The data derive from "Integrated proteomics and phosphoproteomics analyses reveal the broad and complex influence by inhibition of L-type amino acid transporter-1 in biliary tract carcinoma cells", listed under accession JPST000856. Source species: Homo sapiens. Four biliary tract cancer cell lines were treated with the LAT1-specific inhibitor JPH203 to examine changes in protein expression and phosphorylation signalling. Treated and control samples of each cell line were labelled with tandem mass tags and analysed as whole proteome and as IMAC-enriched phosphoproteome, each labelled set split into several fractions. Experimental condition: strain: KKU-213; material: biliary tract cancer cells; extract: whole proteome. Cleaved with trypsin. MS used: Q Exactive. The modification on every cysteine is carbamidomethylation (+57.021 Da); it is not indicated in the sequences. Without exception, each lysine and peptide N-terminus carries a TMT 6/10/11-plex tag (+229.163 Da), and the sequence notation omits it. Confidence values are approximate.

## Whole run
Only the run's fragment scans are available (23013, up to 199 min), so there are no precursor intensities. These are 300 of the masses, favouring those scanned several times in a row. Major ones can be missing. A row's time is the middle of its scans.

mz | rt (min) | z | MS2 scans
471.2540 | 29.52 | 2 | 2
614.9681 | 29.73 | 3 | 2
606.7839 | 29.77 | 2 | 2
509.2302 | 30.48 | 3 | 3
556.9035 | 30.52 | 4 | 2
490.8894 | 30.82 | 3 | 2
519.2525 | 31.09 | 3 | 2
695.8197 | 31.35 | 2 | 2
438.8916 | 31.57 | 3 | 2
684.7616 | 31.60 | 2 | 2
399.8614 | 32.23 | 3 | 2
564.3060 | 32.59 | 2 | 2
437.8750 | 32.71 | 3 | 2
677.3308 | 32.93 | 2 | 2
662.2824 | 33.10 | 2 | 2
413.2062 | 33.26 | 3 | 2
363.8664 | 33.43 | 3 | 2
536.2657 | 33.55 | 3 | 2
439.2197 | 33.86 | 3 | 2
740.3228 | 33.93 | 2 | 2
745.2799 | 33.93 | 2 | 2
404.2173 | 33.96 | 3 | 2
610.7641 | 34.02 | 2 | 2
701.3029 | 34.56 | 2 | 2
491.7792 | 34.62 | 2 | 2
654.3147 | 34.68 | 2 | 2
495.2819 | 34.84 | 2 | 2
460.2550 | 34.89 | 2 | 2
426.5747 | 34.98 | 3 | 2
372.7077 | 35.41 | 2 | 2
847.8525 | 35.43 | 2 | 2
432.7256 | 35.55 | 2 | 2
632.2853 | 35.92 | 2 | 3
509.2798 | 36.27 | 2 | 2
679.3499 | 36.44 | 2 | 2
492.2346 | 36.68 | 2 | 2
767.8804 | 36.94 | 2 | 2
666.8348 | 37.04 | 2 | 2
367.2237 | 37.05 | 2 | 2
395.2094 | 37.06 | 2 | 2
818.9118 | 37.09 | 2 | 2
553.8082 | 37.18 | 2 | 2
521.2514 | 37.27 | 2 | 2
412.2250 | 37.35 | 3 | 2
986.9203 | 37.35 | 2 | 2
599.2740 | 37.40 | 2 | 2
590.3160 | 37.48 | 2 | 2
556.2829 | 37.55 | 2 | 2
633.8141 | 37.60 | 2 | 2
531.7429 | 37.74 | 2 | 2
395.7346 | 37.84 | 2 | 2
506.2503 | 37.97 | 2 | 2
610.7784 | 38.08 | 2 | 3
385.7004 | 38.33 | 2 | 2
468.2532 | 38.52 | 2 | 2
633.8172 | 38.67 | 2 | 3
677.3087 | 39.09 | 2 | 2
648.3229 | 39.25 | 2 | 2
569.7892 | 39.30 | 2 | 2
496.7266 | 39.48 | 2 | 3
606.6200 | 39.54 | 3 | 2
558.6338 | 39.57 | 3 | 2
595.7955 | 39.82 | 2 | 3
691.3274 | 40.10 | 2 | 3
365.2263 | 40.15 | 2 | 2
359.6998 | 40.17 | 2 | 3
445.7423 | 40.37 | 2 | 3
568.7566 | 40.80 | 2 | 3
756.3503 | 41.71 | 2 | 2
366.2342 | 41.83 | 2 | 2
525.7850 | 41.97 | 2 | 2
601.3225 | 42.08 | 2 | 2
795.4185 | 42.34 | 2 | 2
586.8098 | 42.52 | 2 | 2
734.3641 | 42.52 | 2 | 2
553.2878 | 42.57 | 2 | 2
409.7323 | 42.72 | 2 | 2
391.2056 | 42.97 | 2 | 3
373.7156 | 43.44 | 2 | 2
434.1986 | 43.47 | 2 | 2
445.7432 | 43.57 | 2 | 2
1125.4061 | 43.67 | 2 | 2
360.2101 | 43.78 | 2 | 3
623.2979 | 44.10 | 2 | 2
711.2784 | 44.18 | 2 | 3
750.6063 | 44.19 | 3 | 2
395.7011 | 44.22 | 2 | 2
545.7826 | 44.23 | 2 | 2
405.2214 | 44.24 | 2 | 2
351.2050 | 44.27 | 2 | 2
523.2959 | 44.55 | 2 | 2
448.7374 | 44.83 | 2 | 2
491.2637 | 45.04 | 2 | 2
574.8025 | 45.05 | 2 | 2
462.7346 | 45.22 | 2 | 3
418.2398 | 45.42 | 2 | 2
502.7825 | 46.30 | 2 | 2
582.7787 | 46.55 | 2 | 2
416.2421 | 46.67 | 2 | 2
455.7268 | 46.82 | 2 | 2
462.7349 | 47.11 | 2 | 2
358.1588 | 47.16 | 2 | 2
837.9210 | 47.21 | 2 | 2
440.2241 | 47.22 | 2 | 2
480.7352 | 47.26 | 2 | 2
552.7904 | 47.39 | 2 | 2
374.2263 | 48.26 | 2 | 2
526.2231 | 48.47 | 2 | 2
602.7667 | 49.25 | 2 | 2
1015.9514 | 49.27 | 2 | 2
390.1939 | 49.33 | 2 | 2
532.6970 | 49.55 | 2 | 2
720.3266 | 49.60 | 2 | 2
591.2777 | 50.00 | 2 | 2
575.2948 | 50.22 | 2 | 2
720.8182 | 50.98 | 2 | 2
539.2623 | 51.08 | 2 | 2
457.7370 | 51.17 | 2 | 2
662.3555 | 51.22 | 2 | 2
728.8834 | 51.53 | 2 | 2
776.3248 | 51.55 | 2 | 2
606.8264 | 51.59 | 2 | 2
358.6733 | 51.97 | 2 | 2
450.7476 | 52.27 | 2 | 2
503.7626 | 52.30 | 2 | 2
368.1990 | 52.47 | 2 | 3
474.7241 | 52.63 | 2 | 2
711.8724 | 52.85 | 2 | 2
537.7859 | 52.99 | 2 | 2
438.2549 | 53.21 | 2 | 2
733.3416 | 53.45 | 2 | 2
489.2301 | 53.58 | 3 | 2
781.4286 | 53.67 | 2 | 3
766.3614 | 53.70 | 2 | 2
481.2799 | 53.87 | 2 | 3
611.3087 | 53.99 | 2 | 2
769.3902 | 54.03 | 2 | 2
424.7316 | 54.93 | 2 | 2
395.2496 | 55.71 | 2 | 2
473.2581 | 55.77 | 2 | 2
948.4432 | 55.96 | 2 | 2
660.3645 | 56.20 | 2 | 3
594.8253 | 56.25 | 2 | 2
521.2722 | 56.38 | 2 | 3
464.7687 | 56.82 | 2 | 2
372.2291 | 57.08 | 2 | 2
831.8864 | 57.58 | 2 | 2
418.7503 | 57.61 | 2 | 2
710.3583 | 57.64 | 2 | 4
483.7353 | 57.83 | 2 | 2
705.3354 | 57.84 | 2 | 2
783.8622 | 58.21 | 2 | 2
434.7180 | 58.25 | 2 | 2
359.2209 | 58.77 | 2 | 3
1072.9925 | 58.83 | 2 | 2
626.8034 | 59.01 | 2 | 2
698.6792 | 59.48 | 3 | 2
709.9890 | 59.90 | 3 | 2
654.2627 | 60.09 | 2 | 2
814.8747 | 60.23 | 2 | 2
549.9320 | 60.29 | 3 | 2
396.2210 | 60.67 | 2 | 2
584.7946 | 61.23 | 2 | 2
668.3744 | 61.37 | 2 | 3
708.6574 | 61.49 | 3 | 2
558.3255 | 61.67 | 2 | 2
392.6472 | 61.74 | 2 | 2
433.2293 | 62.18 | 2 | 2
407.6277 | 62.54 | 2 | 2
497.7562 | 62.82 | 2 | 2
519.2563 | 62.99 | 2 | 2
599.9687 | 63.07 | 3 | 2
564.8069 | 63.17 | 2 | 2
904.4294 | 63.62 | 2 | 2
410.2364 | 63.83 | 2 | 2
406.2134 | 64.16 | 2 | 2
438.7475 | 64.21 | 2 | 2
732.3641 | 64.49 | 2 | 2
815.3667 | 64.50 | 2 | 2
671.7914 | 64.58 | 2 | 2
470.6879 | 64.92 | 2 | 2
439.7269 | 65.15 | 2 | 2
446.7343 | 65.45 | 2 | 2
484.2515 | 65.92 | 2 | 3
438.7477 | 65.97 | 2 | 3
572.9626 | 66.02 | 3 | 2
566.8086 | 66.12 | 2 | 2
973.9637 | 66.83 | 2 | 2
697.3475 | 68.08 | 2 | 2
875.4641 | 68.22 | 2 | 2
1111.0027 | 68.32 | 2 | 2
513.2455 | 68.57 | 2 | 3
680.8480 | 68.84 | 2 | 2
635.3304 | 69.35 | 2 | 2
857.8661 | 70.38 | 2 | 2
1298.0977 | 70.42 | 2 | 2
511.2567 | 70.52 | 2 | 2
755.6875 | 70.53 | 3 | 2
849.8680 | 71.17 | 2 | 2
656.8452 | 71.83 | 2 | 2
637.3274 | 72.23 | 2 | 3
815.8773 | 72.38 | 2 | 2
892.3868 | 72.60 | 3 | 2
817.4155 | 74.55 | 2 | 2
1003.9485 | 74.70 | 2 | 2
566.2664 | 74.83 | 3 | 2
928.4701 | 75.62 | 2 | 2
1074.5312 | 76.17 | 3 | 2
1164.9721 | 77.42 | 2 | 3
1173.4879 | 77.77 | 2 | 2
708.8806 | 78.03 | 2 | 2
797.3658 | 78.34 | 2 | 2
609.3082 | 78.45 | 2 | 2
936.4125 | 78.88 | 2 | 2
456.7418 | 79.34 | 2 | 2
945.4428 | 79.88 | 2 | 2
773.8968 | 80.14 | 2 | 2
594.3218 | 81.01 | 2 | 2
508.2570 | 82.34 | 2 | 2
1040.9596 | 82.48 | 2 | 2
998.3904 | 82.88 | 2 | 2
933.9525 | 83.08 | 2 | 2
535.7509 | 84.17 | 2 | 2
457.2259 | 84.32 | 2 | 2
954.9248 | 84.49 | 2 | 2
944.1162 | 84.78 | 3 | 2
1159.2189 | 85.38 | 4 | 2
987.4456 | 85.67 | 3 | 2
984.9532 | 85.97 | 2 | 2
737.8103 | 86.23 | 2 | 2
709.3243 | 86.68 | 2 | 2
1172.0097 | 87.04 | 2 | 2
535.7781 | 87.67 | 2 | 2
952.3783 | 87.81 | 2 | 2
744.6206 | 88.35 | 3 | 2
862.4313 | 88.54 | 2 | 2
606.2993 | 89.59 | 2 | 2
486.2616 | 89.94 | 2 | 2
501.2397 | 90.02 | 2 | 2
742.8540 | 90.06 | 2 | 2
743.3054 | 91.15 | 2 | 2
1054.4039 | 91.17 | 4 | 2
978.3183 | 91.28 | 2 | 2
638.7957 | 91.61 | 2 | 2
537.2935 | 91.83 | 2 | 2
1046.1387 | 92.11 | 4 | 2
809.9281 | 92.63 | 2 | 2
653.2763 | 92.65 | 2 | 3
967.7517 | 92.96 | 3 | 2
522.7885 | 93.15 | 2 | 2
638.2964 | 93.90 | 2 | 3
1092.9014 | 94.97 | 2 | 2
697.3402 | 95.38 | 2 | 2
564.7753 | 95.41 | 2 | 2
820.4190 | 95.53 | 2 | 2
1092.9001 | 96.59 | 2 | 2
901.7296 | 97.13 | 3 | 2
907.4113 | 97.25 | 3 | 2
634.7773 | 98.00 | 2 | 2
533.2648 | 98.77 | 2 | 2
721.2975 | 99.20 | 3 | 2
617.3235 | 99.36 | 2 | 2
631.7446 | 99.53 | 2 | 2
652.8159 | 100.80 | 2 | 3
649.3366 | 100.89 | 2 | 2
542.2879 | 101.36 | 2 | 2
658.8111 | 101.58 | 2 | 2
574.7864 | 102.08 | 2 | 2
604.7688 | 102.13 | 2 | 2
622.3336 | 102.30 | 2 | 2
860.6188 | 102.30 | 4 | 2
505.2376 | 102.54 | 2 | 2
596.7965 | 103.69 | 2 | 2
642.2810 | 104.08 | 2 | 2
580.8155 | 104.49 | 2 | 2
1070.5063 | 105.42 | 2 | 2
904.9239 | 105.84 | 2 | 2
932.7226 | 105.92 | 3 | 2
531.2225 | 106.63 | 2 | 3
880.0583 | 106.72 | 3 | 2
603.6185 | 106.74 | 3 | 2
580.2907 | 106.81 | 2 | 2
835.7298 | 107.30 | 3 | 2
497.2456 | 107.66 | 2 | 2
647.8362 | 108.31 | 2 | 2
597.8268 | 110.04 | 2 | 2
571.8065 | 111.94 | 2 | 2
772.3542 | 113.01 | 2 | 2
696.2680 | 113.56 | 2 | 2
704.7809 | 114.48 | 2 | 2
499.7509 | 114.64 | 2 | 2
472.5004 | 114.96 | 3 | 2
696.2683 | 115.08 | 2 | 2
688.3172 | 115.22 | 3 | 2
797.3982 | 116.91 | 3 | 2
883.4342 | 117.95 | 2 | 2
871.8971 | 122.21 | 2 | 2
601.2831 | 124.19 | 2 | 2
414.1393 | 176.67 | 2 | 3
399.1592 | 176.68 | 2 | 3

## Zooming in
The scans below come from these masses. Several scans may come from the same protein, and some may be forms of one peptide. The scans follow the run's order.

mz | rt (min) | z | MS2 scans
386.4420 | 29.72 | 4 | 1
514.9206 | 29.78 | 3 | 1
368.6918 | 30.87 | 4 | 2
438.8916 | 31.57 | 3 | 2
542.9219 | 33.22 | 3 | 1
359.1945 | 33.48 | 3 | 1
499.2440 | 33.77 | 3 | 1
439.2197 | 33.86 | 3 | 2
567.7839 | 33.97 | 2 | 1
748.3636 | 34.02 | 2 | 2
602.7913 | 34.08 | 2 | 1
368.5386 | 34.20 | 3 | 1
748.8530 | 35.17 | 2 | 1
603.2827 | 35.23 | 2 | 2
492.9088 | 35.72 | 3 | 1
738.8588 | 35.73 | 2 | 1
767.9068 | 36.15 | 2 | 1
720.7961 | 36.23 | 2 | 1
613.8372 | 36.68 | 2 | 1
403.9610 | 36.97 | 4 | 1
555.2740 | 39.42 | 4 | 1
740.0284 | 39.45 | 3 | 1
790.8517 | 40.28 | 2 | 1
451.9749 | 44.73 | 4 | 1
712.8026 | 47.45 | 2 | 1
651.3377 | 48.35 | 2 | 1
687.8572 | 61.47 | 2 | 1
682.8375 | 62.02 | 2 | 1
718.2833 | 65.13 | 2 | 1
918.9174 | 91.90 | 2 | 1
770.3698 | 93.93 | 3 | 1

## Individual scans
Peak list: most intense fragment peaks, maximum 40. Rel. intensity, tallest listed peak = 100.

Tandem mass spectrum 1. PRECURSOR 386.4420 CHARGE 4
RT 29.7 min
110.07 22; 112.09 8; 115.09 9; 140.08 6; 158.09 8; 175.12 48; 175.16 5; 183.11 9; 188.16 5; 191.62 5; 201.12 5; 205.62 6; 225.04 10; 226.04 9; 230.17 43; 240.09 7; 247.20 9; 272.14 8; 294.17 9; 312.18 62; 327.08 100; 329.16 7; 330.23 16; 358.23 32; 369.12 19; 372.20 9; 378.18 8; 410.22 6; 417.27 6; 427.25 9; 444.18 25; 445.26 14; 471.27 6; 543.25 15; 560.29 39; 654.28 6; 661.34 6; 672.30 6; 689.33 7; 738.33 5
ID: QSDEVGDRDHR, probability 0.99
Fragment assignments:
y1: 175.12
y2: 312.18
y6++: 378.18
b1: 358.23
b2: 445.26
b3: 560.29
b4: 689.33
y1-NH3: 158.09
y2-H2O: 294.17
y6-NH3: 738.33
b2-H2O: 427.25
a1: 330.23
a2: 417.27
a4: 661.34
internal-DR: 272.14
internal-GDR: 329.16
internal-GDRD: 444.18
Imm-H: 110.07
Imm-R-NH3: 112.09
tag ion: 230.17

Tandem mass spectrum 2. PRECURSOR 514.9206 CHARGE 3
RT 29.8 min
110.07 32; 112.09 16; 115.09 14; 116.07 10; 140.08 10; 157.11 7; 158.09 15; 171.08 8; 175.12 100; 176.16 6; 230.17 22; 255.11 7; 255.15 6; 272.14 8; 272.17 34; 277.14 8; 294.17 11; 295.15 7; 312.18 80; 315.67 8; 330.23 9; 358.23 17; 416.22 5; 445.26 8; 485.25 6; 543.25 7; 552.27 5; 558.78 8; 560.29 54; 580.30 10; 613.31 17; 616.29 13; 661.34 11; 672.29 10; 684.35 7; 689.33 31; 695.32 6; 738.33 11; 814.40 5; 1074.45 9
The same neutral mass as scan 1, in a different charge state and at about the same time. Recurring here: scan 1's b1, b2, b3, b4, y1 and y2.
ID: QSDEVGDRDHR, probability 0.99
Fragment assignments:
y1: 175.12
y2: 312.18
b1: 358.23
b2: 445.26
b3: 560.29
b4: 689.33
b8++: 558.78
b9++: 616.29
y1-H2O: 157.11
y1-NH3: 158.09
y2-H2O: 294.17
y2-NH3: 295.15
y6-NH3: 738.33
a1: 330.23
a4: 661.34
internal-DR: 272.14
Imm-H: 110.07
Imm-R-NH3: 112.09
tag ion: 230.17

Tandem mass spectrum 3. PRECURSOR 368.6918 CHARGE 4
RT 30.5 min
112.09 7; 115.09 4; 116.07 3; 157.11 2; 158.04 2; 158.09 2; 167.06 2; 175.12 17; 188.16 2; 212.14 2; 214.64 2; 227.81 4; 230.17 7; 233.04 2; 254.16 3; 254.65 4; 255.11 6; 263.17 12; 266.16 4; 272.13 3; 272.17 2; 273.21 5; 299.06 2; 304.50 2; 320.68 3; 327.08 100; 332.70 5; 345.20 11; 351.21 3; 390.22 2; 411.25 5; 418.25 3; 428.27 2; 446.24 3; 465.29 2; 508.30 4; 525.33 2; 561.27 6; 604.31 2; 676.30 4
ID: N[+0.9840]TDDDRPPRR, probability 0.99
Fragment assignments:
y1: 175.12
y3: 428.27
y3++: 214.64
y4: 525.33
y4++: 263.17
y5+++: 227.81
y6+++: 266.16
y7+++: 304.50
b1: 345.20
b2: 446.24
b3: 561.27
b4: 676.30
y1-H2O: 157.11
y1-NH3: 158.09
y3-NH3: 411.25
y4-NH3: 508.30
y4-NH3++: 254.65
y5-NH3++: 332.70
y6-NH3++: 390.22
a2: 418.25
internal-RPP: 351.21
Imm-R-NH3: 112.09
tag ion: 230.17

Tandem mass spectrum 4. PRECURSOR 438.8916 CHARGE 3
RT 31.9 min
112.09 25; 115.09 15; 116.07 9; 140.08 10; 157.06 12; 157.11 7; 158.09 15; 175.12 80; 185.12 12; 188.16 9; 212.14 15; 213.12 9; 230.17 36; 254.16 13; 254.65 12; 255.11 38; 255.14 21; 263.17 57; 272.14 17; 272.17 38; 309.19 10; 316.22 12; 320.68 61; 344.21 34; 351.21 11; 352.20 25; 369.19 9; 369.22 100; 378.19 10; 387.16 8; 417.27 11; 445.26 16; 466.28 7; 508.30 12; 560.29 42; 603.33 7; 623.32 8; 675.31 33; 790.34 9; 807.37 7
ID: NTDDDRPPR, probability 0.99
Fragment assignments:
y1: 175.12
y2: 272.17
y3: 369.22
y3++: 185.12
y4++: 263.17
y5++: 320.68
y6++: 378.19
b1: 344.21
b2: 445.26
b3: 560.29
b4: 675.31
b5: 790.34
y1-H2O: 157.11
y1-NH3: 158.09
y2-H2O: 254.16
y2-NH3: 255.14
y3-H2O: 351.21
y3-NH3: 352.20
y4-NH3: 508.30
y4-NH3++: 254.65
y5-NH3: 623.32
y6-H2O++: 369.19
a1: 316.22
a2: 417.27
internal-DR: 272.14
internal-DDR: 387.16
Imm-R-NH3: 112.09
tag ion: 230.17

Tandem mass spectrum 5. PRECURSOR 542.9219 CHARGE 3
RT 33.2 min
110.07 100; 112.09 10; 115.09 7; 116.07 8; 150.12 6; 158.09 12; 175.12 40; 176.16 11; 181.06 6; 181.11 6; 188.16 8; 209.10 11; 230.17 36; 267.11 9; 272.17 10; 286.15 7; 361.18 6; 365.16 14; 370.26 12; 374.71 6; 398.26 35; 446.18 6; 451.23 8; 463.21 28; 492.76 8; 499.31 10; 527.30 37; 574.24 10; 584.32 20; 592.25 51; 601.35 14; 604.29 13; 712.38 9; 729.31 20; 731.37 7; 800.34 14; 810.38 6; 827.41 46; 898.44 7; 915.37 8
ID: PAEGQDAHECQR, probability 0.99
Fragment assignments:
y1: 175.12
y3: 463.21
y4: 592.25
y5: 729.31
y5++: 365.16
y6: 800.34
y7: 915.37
b2: 398.26
b3: 527.30
b4: 584.32
b5: 712.38
b6: 827.41
b7: 898.44
y1-NH3: 158.09
y2-NH3: 286.15
y3-NH3: 446.18
y4-H2O: 574.24
b6-NH3: 810.38
a2: 370.26
a3: 499.31
internal-AH-CO: 181.11
internal-AH: 209.10
internal-HE: 267.11
Imm-H: 110.07
Imm-R-NH3: 112.09
tag ion: 230.17

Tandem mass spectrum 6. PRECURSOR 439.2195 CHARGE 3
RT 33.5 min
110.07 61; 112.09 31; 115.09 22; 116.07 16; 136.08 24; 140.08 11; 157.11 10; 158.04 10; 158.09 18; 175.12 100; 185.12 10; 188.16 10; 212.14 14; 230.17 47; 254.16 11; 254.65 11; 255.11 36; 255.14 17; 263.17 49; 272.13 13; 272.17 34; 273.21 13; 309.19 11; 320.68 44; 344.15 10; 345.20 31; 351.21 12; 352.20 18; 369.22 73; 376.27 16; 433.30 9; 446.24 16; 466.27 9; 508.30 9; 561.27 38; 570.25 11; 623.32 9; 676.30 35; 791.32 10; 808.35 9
Against scan 4, this peptide measures about 0.98 Da heavier. Recurring here: scan 4's y1, y2, y3, y3++, y4++ and y5++. Moved by the same mass: scan 4's b1 to 345.20, b2 to 446.24, b3 to 561.27, b4 to 676.30, b5 to 791.32.
ID: N[+0.9840]TDDDRPPR, probability 0.99
Fragment assignments:
y1: 175.12
y2: 272.17
y3: 369.22
y3++: 185.12
y4++: 263.17
y5++: 320.68
b1: 345.20
b2: 446.24
b3: 561.27
b4: 676.30
b5: 791.32
y1-H2O: 157.11
y1-NH3: 158.09
y2-H2O: 254.16
y2-NH3: 255.14
y3-H2O: 351.21
y3-NH3: 352.20
y4-NH3: 508.30
y4-NH3++: 254.65
y5-NH3: 623.32
internal-DR: 272.13
Imm-R-NH3: 112.09
tag ion: 230.17

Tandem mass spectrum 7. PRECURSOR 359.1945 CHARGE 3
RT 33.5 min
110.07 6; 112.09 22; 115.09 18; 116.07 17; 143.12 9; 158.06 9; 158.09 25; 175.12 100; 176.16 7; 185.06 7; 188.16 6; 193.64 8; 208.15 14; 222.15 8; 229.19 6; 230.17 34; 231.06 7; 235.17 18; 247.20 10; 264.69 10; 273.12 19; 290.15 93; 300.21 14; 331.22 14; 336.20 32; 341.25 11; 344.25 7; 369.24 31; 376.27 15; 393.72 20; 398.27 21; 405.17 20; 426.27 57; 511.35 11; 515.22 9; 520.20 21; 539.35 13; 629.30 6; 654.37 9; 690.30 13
ID: RGLDDDR, probability 0.99
Fragment assignments:
y1: 175.12
y2: 290.15
y3: 405.17
y4: 520.20
y6: 690.30
b1++: 193.64
b2++: 222.15
b4++: 336.20
b5++: 393.72
y1-NH3: 158.09
y2-NH3: 273.12
b2-NH3: 426.27
b3-NH3: 539.35
b4-NH3: 654.37
internal-DD: 231.06
Imm-R-NH3: 112.09
tag ion: 230.17

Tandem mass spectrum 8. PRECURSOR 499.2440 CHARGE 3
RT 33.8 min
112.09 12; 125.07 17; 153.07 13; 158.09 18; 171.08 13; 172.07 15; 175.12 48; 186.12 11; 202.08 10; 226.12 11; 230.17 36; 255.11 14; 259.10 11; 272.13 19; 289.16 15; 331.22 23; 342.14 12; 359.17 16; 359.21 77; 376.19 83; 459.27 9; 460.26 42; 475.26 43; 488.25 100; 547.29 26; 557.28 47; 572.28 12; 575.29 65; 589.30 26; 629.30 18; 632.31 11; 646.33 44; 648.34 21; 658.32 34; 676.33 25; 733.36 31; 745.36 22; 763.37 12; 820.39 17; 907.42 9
ID: EESTSSGNVSNR, probability 0.99
Fragment assignments:
y1: 175.12
y2: 289.16
y3: 376.19
y4: 475.26
y5: 589.30
y6: 646.33
y7: 733.36
y8: 820.39
b1: 359.21
b2: 488.25
b3: 575.29
b4: 676.33
b5: 763.37
b7: 907.42
y1-NH3: 158.09
y2-NH3: 272.13
y3-NH3: 359.17
y5-NH3: 572.28
y6-NH3: 629.30
b3-H2O: 557.28
b4-H2O: 658.32
b5-H2O: 745.36
a1: 331.22
a2: 460.26
a3: 547.29
a4: 648.34
internal-GN: 172.07
internal-SN: 202.08
internal-SGN: 259.10
Imm-R-NH3: 112.09
tag ion: 230.17

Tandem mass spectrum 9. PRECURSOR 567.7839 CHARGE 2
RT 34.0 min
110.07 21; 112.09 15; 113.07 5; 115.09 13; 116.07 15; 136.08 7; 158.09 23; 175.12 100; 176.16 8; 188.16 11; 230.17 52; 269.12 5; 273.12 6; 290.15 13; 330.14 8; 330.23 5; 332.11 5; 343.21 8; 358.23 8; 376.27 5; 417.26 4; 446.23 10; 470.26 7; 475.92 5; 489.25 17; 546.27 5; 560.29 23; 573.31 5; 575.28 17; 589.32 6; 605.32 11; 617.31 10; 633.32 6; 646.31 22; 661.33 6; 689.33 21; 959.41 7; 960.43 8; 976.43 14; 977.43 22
Against scan 1, this peptide measures about 408.19 Da lighter. The peaks in common include scan 1's b1, b3, b4 and y1.
ID: QSDEVGDR, probability 0.99
Fragment assignments:
y1: 175.12
y2: 290.15
y4: 446.23
y5: 575.28
b1: 358.23
b3: 560.29
b4: 689.33
y1-NH3: 158.09
y2-NH3: 273.12
y3-NH3: 330.14
a1: 330.23
a2: 417.26
a4: 661.33
internal-SDE: 332.11
Imm-R-NH3: 112.09
tag ion: 230.17

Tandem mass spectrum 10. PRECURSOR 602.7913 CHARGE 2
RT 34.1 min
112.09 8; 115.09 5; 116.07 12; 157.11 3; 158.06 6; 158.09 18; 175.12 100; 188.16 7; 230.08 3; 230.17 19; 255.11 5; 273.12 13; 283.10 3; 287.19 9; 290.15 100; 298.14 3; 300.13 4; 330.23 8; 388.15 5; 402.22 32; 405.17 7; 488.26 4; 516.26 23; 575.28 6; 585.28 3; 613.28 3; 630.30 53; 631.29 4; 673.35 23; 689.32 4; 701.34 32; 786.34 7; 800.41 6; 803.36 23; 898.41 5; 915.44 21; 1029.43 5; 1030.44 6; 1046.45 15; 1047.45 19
ID: GDNNAVDDR, probability 0.99
Fragment assignments:
y1: 175.12
y2: 290.15
y3: 405.17
y5: 575.28
y6: 689.32
y7: 803.36
b1: 287.19
b2: 402.22
b3: 516.26
b4: 630.30
b5: 701.34
b6: 800.41
b7: 915.44
y1-H2O: 157.11
y1-NH3: 158.09
y2-NH3: 273.12
y3-NH3: 388.15
y7-NH3: 786.34
b4-NH3: 613.28
b7-NH3: 898.41
a3: 488.26
a5: 673.35
internal-DN: 230.08
internal-NNA: 300.13
Imm-R-NH3: 112.09
tag ion: 230.17

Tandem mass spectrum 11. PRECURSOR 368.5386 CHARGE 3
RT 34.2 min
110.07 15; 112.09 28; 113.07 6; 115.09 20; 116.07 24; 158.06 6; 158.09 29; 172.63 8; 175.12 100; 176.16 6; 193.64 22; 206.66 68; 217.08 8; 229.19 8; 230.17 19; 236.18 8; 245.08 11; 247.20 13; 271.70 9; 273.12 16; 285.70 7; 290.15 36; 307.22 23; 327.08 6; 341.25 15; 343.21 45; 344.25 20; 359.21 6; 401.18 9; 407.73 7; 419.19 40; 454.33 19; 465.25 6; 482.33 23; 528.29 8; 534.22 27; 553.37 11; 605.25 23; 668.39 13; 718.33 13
ID: RIADEDR, probability 0.99
Fragment assignments:
y1: 175.12
y2: 290.15
y3: 419.19
y4: 534.22
y5: 605.25
y6: 718.33
b1++: 193.64
b3++: 285.70
b4++: 343.21
b5++: 407.73
b6++: 465.25
y1-NH3: 158.09
y2-NH3: 273.12
y3-H2O: 401.18
b2-NH3: 482.33
b3-NH3: 553.37
b4-NH3: 668.39
internal-DE-CO: 217.08
internal-DE: 245.08
Imm-R-NH3: 112.09
tag ion: 230.17

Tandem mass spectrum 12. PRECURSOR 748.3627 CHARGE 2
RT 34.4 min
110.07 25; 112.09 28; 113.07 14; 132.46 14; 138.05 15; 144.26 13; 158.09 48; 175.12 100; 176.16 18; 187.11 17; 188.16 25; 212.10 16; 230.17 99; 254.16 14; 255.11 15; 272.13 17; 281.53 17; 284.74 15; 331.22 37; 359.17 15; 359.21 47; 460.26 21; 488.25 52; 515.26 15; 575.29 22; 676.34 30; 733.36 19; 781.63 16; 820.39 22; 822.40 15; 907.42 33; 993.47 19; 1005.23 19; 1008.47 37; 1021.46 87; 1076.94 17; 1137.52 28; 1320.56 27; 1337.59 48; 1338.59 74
The same neutral mass as scan 8, at another charge. Shared peaks include scan 8's b1, b2, b3, b4, b7, y1, y7 and y8.
ID: EESTSSGNVSNR, probability 0.99
Fragment assignments:
y1: 175.12
y7: 733.36
y8: 820.39
y10: 1008.47
y11: 1137.52
b1: 359.21
b2: 488.25
b3: 575.29
b4: 676.34
b7: 907.42
b8: 1021.46
y1-NH3: 158.09
y2-NH3: 272.13
y3-NH3: 359.17
a1: 331.22
a2: 460.26
a8: 993.47
internal-VS: 187.11
Imm-R-NH3: 112.09
tag ion: 230.17

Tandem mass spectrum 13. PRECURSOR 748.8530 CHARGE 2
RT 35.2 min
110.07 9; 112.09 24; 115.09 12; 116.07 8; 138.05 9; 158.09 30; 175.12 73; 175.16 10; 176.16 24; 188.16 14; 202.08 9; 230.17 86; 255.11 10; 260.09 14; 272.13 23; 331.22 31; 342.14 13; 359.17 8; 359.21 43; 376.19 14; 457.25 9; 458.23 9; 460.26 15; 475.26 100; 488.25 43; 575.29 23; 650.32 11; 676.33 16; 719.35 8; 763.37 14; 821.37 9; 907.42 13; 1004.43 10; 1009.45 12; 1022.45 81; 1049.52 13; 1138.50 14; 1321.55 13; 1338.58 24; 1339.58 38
Relative to scan 12, this peptide measures about 0.98 Da heavier. Shared peaks include that scan's b1, b2, b3, b4, b7 and y1. Shifted by that mass: that scan's b8 to 1022.45, y8 to 821.37, y10 to 1009.45, y11 to 1138.50.
ID: EESTSSGN[+0.9840]VSNR, probability 0.99
Fragment assignments:
y1: 175.12
y3: 376.19
y4: 475.26
y8: 821.37
y10: 1009.45
y11: 1138.50
b1: 359.21
b2: 488.25
b3: 575.29
b4: 676.33
b5: 763.37
b7: 907.42
b8: 1022.45
y1-NH3: 158.09
y2-NH3: 272.13
y3-NH3: 359.17
y4-H2O: 457.25
y4-NH3: 458.23
b8-H2O: 1004.43
a1: 331.22
a2: 460.26
internal-SN: 202.08
internal-SGN[+0.9840]: 260.09
Imm-R-NH3: 112.09
tag ion: 230.17

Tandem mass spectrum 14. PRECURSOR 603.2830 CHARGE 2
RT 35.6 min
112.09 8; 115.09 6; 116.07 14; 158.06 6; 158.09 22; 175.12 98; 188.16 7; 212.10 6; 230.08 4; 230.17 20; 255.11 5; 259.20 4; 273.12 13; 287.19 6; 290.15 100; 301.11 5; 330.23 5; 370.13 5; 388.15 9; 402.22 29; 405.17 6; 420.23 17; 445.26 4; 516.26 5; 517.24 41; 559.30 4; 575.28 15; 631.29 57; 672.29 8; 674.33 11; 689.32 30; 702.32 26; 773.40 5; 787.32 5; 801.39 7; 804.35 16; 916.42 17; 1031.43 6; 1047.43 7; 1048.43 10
Against scan 10, this peptide measures about 0.98 Da heavier. The peaks in common include scan 10's b1, b2, y1, y2, y3, y5 and y6. Shifted by that mass: scan 10's b3 to 517.24, b4 to 631.29, b5 to 702.32, b6 to 801.39, b7 to 916.42.
ID: GDN[+0.9840]NAVDDR, probability 0.98
Fragment assignments:
y1: 175.12
y2: 290.15
y3: 405.17
y5: 575.28
y6: 689.32
y7: 804.35
b1: 287.19
b2: 402.22
b3: 517.24
b4: 631.29
b5: 702.32
b6: 801.39
b7: 916.42
y1-NH3: 158.09
y2-NH3: 273.12
y3-NH3: 388.15
y6-NH3: 672.29
y7-NH3: 787.32
a1: 259.20
a5: 674.33
a6: 773.40
internal-N[+0.9840]N: 230.08
internal-N[+0.9840]NA: 301.11
Imm-R-NH3: 112.09
tag ion: 230.17

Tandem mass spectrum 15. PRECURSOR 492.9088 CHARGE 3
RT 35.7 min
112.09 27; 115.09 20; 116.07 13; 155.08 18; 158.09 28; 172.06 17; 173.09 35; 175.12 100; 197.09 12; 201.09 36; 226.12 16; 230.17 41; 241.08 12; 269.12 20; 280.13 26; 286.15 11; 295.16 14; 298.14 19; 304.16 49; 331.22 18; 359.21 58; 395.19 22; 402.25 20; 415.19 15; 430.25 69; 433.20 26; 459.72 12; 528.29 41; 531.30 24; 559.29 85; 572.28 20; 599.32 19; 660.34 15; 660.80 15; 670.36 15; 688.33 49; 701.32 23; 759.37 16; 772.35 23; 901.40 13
ID: EAEEAEREER, probability 0.99
Fragment assignments:
y1: 175.12
y2: 304.16
y3: 433.20
y4++: 295.16
y6++: 395.19
y7++: 459.72
b1: 359.21
b2: 430.25
b3: 559.29
b4: 688.33
b5: 759.37
y1-NH3: 158.09
y2-H2O: 286.15
y3-H2O: 415.19
y4-NH3: 572.28
y5-NH3: 701.32
y6-NH3: 772.35
y7-NH3: 901.40
a1: 331.22
a2: 402.25
a3: 531.30
a4: 660.34
internal-AE-CO: 173.09
internal-AE: 201.09
Imm-R-NH3: 112.09
tag ion: 230.17

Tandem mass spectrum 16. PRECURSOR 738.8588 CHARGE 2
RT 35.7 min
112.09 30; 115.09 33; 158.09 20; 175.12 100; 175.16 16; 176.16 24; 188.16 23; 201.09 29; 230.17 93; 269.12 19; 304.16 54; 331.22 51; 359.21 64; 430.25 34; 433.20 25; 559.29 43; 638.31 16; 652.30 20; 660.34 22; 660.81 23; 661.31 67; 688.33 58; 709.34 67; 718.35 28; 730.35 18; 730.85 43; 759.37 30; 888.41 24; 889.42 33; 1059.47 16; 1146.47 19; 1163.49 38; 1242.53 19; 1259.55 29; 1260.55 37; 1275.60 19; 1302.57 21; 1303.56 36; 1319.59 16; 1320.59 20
Same neutral mass as scan 15, in a different charge state and at about the same time. The peaks in common include scan 15's b1, b2, b3, b4, b5, y1, y2 and y3.
ID: EAEEAEREER, probability 0.99
Fragment assignments:
y1: 175.12
y2: 304.16
y3: 433.20
y5: 718.35
b1: 359.21
b2: 430.25
b3: 559.29
b4: 688.33
b5: 759.37
b6: 888.41
y1-NH3: 158.09
a1: 331.22
a4: 660.34
Imm-R-NH3: 112.09
tag ion: 230.17

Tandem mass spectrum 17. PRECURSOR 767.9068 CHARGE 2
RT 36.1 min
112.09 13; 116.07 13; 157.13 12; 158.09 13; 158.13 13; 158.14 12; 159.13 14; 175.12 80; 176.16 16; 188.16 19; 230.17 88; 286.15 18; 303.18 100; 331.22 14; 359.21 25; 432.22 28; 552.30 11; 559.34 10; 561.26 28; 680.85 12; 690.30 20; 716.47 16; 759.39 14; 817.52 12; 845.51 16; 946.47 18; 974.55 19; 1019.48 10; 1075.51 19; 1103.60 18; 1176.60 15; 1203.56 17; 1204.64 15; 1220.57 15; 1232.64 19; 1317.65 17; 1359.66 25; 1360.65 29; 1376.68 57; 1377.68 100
ID: EKEEEEQR, probability 0.99
Fragment assignments:
y1: 175.12
y2: 303.18
y3: 432.22
y4: 561.26
y5: 690.30
y7: 1176.60
b1: 359.21
b2: 716.47
b3: 845.51
b4: 974.55
b5: 1103.60
b5++: 552.30
b6: 1232.64
b7++: 680.85
y1-NH3: 158.09
y2-NH3: 286.15
a1: 331.22
a3: 817.52
a6: 1204.64
p-NH3++: 759.39
Imm-R-NH3: 112.09
tag ion: 230.17

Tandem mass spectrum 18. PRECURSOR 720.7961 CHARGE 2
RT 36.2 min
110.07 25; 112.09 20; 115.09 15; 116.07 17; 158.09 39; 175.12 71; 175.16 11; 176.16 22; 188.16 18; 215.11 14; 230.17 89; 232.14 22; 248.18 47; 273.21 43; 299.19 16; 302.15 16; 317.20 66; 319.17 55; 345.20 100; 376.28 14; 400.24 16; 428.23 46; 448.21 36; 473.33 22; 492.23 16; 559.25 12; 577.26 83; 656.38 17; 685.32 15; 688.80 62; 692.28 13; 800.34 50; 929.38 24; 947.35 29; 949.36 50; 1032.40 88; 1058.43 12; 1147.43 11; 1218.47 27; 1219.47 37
ID: DM[+15.9949]PCDEESGR, probability 0.90
Fragment assignments:
y1: 175.12
y2: 232.14
y3: 319.17
y4: 448.21
y5: 577.26
y6: 692.28
y8: 949.36
b1: 345.20
b2: 492.23
y1-NH3: 158.09
y2-NH3: 215.11
y3-NH3: 302.15
y5-H2O: 559.25
y9-CH4SO: 1032.40
b2-CH4SO: 428.23
b4-CH4SO: 685.32
b5-CH4SO: 800.34
b6-CH4SO: 929.38
b7-CH4SO: 1058.43
a1: 317.20
p-CH4SO++: 688.80
Imm-R-NH3: 112.09
tag ion: 230.17

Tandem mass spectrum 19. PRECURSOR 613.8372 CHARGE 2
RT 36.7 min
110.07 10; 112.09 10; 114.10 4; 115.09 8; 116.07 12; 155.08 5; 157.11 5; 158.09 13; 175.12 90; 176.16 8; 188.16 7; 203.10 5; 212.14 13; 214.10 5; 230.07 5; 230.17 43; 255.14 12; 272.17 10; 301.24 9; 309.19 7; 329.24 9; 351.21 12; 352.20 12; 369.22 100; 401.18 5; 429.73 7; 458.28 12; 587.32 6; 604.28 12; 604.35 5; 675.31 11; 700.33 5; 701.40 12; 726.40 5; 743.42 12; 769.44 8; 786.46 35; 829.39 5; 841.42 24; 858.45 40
ID: VEERDPPR, probability 0.99
Fragment assignments:
y1: 175.12
y2: 272.17
y3: 369.22
b1: 329.24
b2: 458.28
b3: 587.32
b4: 743.42
b5: 858.45
b5++: 429.73
y1-H2O: 157.11
y1-NH3: 158.09
y2-NH3: 255.14
y3-H2O: 351.21
y3-NH3: 352.20
b4-NH3: 726.40
b5-NH3: 841.42
a1: 301.24
internal-ERD: 401.18
Imm-R-NH3: 112.09
tag ion: 230.17

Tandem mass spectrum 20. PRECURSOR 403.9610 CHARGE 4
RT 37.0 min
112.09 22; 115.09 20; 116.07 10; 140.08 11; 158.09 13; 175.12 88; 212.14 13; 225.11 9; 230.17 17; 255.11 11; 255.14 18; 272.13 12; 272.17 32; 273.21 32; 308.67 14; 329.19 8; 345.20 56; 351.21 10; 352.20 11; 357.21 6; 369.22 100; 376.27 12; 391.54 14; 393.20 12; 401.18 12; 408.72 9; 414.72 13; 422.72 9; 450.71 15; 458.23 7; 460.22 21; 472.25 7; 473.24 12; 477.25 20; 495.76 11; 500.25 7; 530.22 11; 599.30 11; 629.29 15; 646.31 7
Compared with scan 19, the neutral mass is about 386.16 Da heavier. The peaks in common include that scan's y1, y2 and y3.
ID: DDRVEERDPPR, probability 0.99
Fragment assignments:
y1: 175.12
y2: 272.17
y3: 369.22
b1: 345.20
b2: 460.22
b3++: 308.67
b5++: 422.72
y1-NH3: 158.09
y2-NH3: 255.14
y3-H2O: 351.21
y3-NH3: 352.20
b3-NH3: 599.30
internal-DR: 272.13
internal-ERD: 401.18
internal-DRVE: 500.25
internal-EERD: 530.22
Imm-R-NH3: 112.09
tag ion: 230.17

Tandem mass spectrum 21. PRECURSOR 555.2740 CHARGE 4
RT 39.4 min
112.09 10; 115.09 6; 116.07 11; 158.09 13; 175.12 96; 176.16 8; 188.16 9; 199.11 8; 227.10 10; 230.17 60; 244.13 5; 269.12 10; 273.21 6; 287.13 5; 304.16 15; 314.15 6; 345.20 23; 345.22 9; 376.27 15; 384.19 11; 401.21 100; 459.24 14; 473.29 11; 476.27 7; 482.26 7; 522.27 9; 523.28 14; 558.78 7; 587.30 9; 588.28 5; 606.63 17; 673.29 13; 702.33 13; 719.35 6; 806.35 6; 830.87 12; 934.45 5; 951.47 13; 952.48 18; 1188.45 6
ID: DNQDREENDKDPER, probability 0.99
Fragment assignments:
y1: 175.12
y2: 304.16
y3: 401.21
b1: 345.20
b2: 459.24
b3: 587.30
b4: 702.33
b9++: 673.29
b11+++: 606.63
y1-NH3: 158.09
y2-NH3: 287.13
y3-NH3: 384.19
internal-PE-CO: 199.11
internal-PE: 227.10
internal-DK: 473.29
Imm-R-NH3: 112.09
tag ion: 230.17

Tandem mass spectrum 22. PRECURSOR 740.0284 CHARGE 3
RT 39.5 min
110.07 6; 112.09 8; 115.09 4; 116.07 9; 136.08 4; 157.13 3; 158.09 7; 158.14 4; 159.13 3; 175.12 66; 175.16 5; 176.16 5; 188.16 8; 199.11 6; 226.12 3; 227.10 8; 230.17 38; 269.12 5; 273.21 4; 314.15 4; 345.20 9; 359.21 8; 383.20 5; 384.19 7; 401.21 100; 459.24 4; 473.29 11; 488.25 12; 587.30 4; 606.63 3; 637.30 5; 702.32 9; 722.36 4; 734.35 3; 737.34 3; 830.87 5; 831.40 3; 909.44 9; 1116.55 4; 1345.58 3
Same neutral mass as scan 21, in a different charge state and at about the same time. Recurring here: that scan's b1, b2, b3, b4, y1 and y3.
ID: DNQDREENDKDPER, probability 0.99
Fragment assignments:
y1: 175.12
y3: 401.21
b1: 345.20
b2: 459.24
b3: 587.30
b4: 702.32
b9: 1345.58
b11++: 909.44
y1-NH3: 158.09
y3-H2O: 383.20
y3-NH3: 384.19
p-NH3+++: 734.35
internal-PE-CO: 199.11
internal-PE: 227.10
internal-DK: 473.29
Imm-R-NH3: 112.09
tag ion: 230.17

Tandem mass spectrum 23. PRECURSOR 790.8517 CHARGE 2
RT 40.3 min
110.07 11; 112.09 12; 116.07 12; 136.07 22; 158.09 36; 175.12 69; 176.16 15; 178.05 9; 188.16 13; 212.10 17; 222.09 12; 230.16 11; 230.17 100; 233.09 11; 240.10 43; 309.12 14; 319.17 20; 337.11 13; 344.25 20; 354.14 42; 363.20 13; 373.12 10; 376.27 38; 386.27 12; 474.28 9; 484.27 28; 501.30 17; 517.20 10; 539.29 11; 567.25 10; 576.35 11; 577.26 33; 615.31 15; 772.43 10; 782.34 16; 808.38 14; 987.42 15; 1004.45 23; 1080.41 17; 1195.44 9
Relative to scan 18, the neutral mass is about 140.11 Da heavier. Recurring here: scan 18's y1, y3 and y5.
ID: RDMPCDEESGR, probability 0.99
Fragment assignments:
y1: 175.12
y3: 319.17
y5: 577.26
y9: 1080.41
y10: 1195.44
b1: 386.27
b2: 501.30
b6: 1004.45
b7++: 567.25
y1-NH3: 158.09
b2-NH3: 484.27
b3-NH3: 615.31
b6-NH3: 987.42
p-NH3++: 782.34
internal-PCD: 373.12
Imm-R-NH3: 112.09
tag ion: 230.17

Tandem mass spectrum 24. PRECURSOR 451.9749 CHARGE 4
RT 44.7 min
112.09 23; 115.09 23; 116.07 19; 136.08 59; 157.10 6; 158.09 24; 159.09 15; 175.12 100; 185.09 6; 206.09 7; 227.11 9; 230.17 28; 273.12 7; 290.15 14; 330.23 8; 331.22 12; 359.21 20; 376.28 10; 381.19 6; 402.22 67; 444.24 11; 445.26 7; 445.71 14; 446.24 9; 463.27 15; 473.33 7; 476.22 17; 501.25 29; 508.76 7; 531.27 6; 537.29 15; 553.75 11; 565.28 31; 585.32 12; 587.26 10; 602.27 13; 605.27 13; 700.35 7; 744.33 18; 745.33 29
ID: ESRPSEEREWDR, probability 0.99
Fragment assignments:
y1: 175.12
y2: 290.15
y3: 476.22
y4: 605.27
y5++: 381.19
y6++: 445.71
y8++: 553.75
y9++: 602.27
b1: 359.21
b2: 446.24
y1-NH3: 158.09
y2-NH3: 273.12
y4-H2O: 587.26
b3-NH3: 585.32
a1: 331.22
internal-PS-CO: 157.10
internal-PS: 185.09
Imm-R-NH3: 112.09
Imm-W: 159.09
tag ion: 230.17

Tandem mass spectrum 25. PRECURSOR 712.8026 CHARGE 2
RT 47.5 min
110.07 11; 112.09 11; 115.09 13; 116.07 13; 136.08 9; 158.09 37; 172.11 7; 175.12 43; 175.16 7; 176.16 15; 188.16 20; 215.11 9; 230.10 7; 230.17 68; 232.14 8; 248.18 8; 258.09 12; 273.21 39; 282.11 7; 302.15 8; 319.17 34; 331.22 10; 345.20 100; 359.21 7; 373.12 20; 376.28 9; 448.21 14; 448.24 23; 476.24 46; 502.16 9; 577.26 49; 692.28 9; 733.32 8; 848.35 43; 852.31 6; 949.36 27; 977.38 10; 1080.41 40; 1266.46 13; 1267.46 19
Against scan 18, the neutral mass is about 15.99 Da lighter. Shared peaks include scan 18's b1, y1, y2, y3, y4, y5, y6 and y8. Shifted by that mass: that scan's b2 to 476.24.
ID: DMPCDEESGR, probability 0.99
Fragment assignments:
y1: 175.12
y2: 232.14
y3: 319.17
y4: 448.21
y5: 577.26
y6: 692.28
y7: 852.31
y8: 949.36
y9: 1080.41
b1: 345.20
b2: 476.24
b4: 733.32
b5: 848.35
b6: 977.38
y1-NH3: 158.09
y2-NH3: 215.11
y3-NH3: 302.15
a2: 448.24
internal-PC-CO: 230.10
internal-PC: 258.09
internal-PCD: 373.12
internal-PCDE: 502.16
Imm-R-NH3: 112.09
tag ion: 230.17

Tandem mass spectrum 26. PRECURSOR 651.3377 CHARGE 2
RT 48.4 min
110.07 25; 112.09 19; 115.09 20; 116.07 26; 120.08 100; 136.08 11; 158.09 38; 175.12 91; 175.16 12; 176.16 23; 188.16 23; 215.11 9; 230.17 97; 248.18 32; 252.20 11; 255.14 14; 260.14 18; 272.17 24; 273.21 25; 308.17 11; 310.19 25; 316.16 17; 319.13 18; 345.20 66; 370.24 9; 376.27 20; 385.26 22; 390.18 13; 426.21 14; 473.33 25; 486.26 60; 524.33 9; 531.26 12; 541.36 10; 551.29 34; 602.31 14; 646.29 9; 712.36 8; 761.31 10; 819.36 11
ID: N[+0.9840]ADDDRIPR, probability 0.98
Fragment assignments:
y1: 175.12
y2: 272.17
y3: 385.26
y4: 541.36
b1: 345.20
b3: 531.26
b4: 646.29
b5: 761.31
y1-NH3: 158.09
y2-NH3: 255.14
y4-NH3: 524.33
Imm-R-NH3: 112.09
tag ion: 230.17

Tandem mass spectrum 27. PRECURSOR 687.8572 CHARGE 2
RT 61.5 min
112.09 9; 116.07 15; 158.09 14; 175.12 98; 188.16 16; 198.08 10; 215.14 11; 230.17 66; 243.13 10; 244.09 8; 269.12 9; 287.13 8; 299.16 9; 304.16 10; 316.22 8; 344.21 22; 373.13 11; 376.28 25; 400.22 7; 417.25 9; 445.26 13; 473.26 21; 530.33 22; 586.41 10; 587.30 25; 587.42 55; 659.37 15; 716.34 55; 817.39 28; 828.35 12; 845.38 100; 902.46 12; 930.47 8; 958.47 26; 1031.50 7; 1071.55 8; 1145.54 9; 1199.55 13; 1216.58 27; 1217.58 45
ID: NENEEILER, probability 0.99
Fragment assignments:
y1: 175.12
y2: 304.16
y3: 417.25
y4: 530.33
y5: 659.37
y7: 902.46
y8: 1031.50
b1: 344.21
b2: 473.26
b3: 587.30
b4: 716.34
b5: 845.38
b6: 958.47
b7: 1071.55
y1-NH3: 158.09
y2-NH3: 287.13
y3-NH3: 400.22
b5-NH3: 828.35
a1: 316.22
a2: 445.26
a5: 817.39
a6: 930.47
internal-EI-CO: 215.14
internal-EI: 243.13
internal-EN: 244.09
internal-ENE: 373.13
Imm-R-NH3: 112.09
tag ion: 230.17

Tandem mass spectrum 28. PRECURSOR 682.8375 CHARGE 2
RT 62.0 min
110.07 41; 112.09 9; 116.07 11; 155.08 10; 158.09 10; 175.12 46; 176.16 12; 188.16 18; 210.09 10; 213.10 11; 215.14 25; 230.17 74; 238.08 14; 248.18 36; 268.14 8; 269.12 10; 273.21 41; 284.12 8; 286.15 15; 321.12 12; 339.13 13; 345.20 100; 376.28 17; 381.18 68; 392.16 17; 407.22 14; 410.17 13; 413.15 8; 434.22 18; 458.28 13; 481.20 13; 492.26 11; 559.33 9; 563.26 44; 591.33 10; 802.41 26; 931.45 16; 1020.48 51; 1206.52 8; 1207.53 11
ID: N[+0.9840]LTQDEMQR, probability 0.99
Fragment assignments:
y1: 175.12
y3: 434.22
y4: 563.26
y8: 1020.48
b1: 345.20
b2: 458.28
b3: 559.33
b5: 802.41
b6: 931.45
y1-NH3: 158.09
y2-NH3: 286.15
Imm-R-NH3: 112.09
tag ion: 230.17

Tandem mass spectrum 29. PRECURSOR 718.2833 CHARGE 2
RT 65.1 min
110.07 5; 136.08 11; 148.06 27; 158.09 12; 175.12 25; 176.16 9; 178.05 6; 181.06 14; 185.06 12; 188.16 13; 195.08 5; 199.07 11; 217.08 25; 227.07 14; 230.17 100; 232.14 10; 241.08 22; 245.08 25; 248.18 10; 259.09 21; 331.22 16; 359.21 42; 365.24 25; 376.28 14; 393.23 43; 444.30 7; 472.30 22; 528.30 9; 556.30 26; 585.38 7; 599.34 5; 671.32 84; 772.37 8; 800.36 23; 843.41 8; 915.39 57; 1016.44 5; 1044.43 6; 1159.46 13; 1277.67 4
ID: YYDEDEDEE, probability 0.99
Fragment assignments:
y1: 148.06
b1: 393.23
b2: 556.30
b3: 671.32
b4: 800.36
b5: 915.39
b6: 1044.43
b7: 1159.46
y2-H2O: 259.09
a1: 365.24
a2: 528.30
a4: 772.37
a6: 1016.44
internal-DE-CO: 217.08
internal-DE-H2O: 227.07
internal-DE: 245.08
Imm-Y: 136.08
tag ion: 230.17

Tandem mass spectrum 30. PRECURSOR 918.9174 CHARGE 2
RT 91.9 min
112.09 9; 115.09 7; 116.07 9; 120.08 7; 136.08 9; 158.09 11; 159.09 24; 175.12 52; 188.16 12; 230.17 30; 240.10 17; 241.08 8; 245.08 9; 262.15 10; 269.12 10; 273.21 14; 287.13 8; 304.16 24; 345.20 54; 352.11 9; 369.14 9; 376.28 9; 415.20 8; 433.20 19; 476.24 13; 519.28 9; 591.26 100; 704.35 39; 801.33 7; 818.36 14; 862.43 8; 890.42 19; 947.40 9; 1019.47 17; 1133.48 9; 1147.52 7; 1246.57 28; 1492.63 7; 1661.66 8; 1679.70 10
ID: DMDLWEQQEEER, probability 0.99
Fragment assignments:
y1: 175.12
y2: 304.16
y3: 433.20
y6: 818.36
y7: 947.40
y8: 1133.48
y9: 1246.57
y11: 1492.63
b1: 345.20
b2: 476.24
b3: 591.26
b4: 704.35
b5: 890.42
b6: 1019.47
b7: 1147.52
y1-NH3: 158.09
y2-NH3: 287.13
y3-H2O: 415.20
y6-NH3: 801.33
a5: 862.43
Imm-R-NH3: 112.09
Imm-W: 159.09
tag ion: 230.17

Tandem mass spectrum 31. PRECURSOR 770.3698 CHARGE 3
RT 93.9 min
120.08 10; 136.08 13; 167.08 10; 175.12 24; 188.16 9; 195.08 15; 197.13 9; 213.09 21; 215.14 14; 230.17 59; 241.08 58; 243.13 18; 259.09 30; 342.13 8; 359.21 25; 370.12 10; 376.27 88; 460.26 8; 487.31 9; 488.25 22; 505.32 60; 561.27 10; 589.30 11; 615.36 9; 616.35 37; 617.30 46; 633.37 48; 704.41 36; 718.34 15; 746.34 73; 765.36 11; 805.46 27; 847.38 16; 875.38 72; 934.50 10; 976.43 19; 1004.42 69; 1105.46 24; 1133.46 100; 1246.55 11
ID: EEEEEEELEETAQEK, probability 0.99
Fragment assignments:
y1: 376.27
y2: 505.32
y3: 633.37
y4: 704.41
y5: 805.46
y6: 934.50
b1: 359.21
b2: 488.25
b3: 617.30
b4: 746.34
b5: 875.38
b6: 1004.42
b7: 1133.46
b8: 1246.55
y2-H2O: 487.31
y3-H2O: 615.36
y3-NH3: 616.35
a2: 460.26
a3: 589.30
a4: 718.34
a5: 847.38
a6: 976.43
a7: 1105.46
internal-EL-CO: 215.14
internal-EE-H2O: 241.08
internal-EL: 243.13
internal-EE: 259.09
tag ion: 230.17

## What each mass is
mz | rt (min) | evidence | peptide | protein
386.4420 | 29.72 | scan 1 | QSDEVGDRDHR | TXLNA
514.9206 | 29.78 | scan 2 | QSDEVGDRDHR | TXLNA
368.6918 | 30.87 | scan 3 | N[+0.9840]TDDDRPPRR | EIF3A
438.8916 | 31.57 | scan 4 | NTDDDRPPR | EIF3A
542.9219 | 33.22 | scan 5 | PAEGQDAHECQR | LAMB3
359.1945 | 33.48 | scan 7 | RGLDDDR | EIF3A
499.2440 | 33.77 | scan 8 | EESTSSGNVSNR | TCEA1
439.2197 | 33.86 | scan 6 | N[+0.9840]TDDDRPPR | EIF3A
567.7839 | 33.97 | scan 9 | QSDEVGDR | TXLNA
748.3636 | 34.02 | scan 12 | EESTSSGNVSNR | TCEA1
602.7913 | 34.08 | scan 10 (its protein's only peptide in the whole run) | GDNNAVDDR | SEC11A (or a close relative) (rests on one peptide)
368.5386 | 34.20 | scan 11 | RIADEDR | EIF3A
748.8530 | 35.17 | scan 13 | EESTSSGN[+0.9840]VSNR | TCEA1
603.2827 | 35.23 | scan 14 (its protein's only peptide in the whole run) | GDN[+0.9840]NAVDDR | SEC11A (or a close relative) (rests on one peptide)
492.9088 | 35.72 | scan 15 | EAEEAEREER | DDRGK1
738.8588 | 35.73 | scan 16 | EAEEAEREER | DDRGK1
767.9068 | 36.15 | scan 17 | EKEEEEQR | EIF3A
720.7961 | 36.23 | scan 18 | DM[+15.9949]PCDEESGR | LAMB3
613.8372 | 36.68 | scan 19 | VEERDPPR | EIF3A
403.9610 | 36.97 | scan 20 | DDRVEERDPPR | EIF3A
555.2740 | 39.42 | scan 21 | DNQDREENDKDPER | EIF3A
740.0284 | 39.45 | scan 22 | DNQDREENDKDPER | EIF3A
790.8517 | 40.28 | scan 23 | RDMPCDEESGR | LAMB3
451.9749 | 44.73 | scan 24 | ESRPSEEREWDR | EIF3A
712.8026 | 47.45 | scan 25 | DMPCDEESGR | LAMB3
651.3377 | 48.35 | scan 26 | N[+0.9840]ADDDRIPR | EIF3A
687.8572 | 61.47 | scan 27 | NENEEILER | LIMA1
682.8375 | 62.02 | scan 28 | N[+0.9840]LTQDEMQR | EIF3A
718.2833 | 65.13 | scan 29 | YYDEDEDEE | LIMA1
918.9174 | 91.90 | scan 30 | DMDLWEQQEEER | EIF3A
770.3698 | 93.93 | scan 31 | EEEEEEELEETAQEK | RRP9

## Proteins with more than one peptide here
- Scans 1, 2 and 9: 2 peptides of Alpha-taxilin (TXLNA, P40222). These scans cover residues 147-157 of its 546 residues.
- Scans 3, 4, 6, 7, 11, 17, 19, 20, 21, 22, 24, 26, 28 and 30: 12 peptides of Eukaryotic translation initiation factor 3 subunit A (EIF3A, Q14152). These scans cover residues 309-317, 721-732, 809-816, 991-1006, 1071-1077, 1122-1130, 1194-1205, 1212-1225 and 1318-1328 of its 1382 residues.
- Scans 5, 18, 23 and 25: 3 peptides of Laminin subunit beta-3 (LAMB3, Q13751). These scans cover residues 304-315 and 440-450 of its 1172 residues.
- Scans 27 and 29: 2 peptides of LIM domain and actin-binding protein 1 (LIMA1, Q9UHB6). These scans cover residues 469-477 and 751-759 of its 759 residues.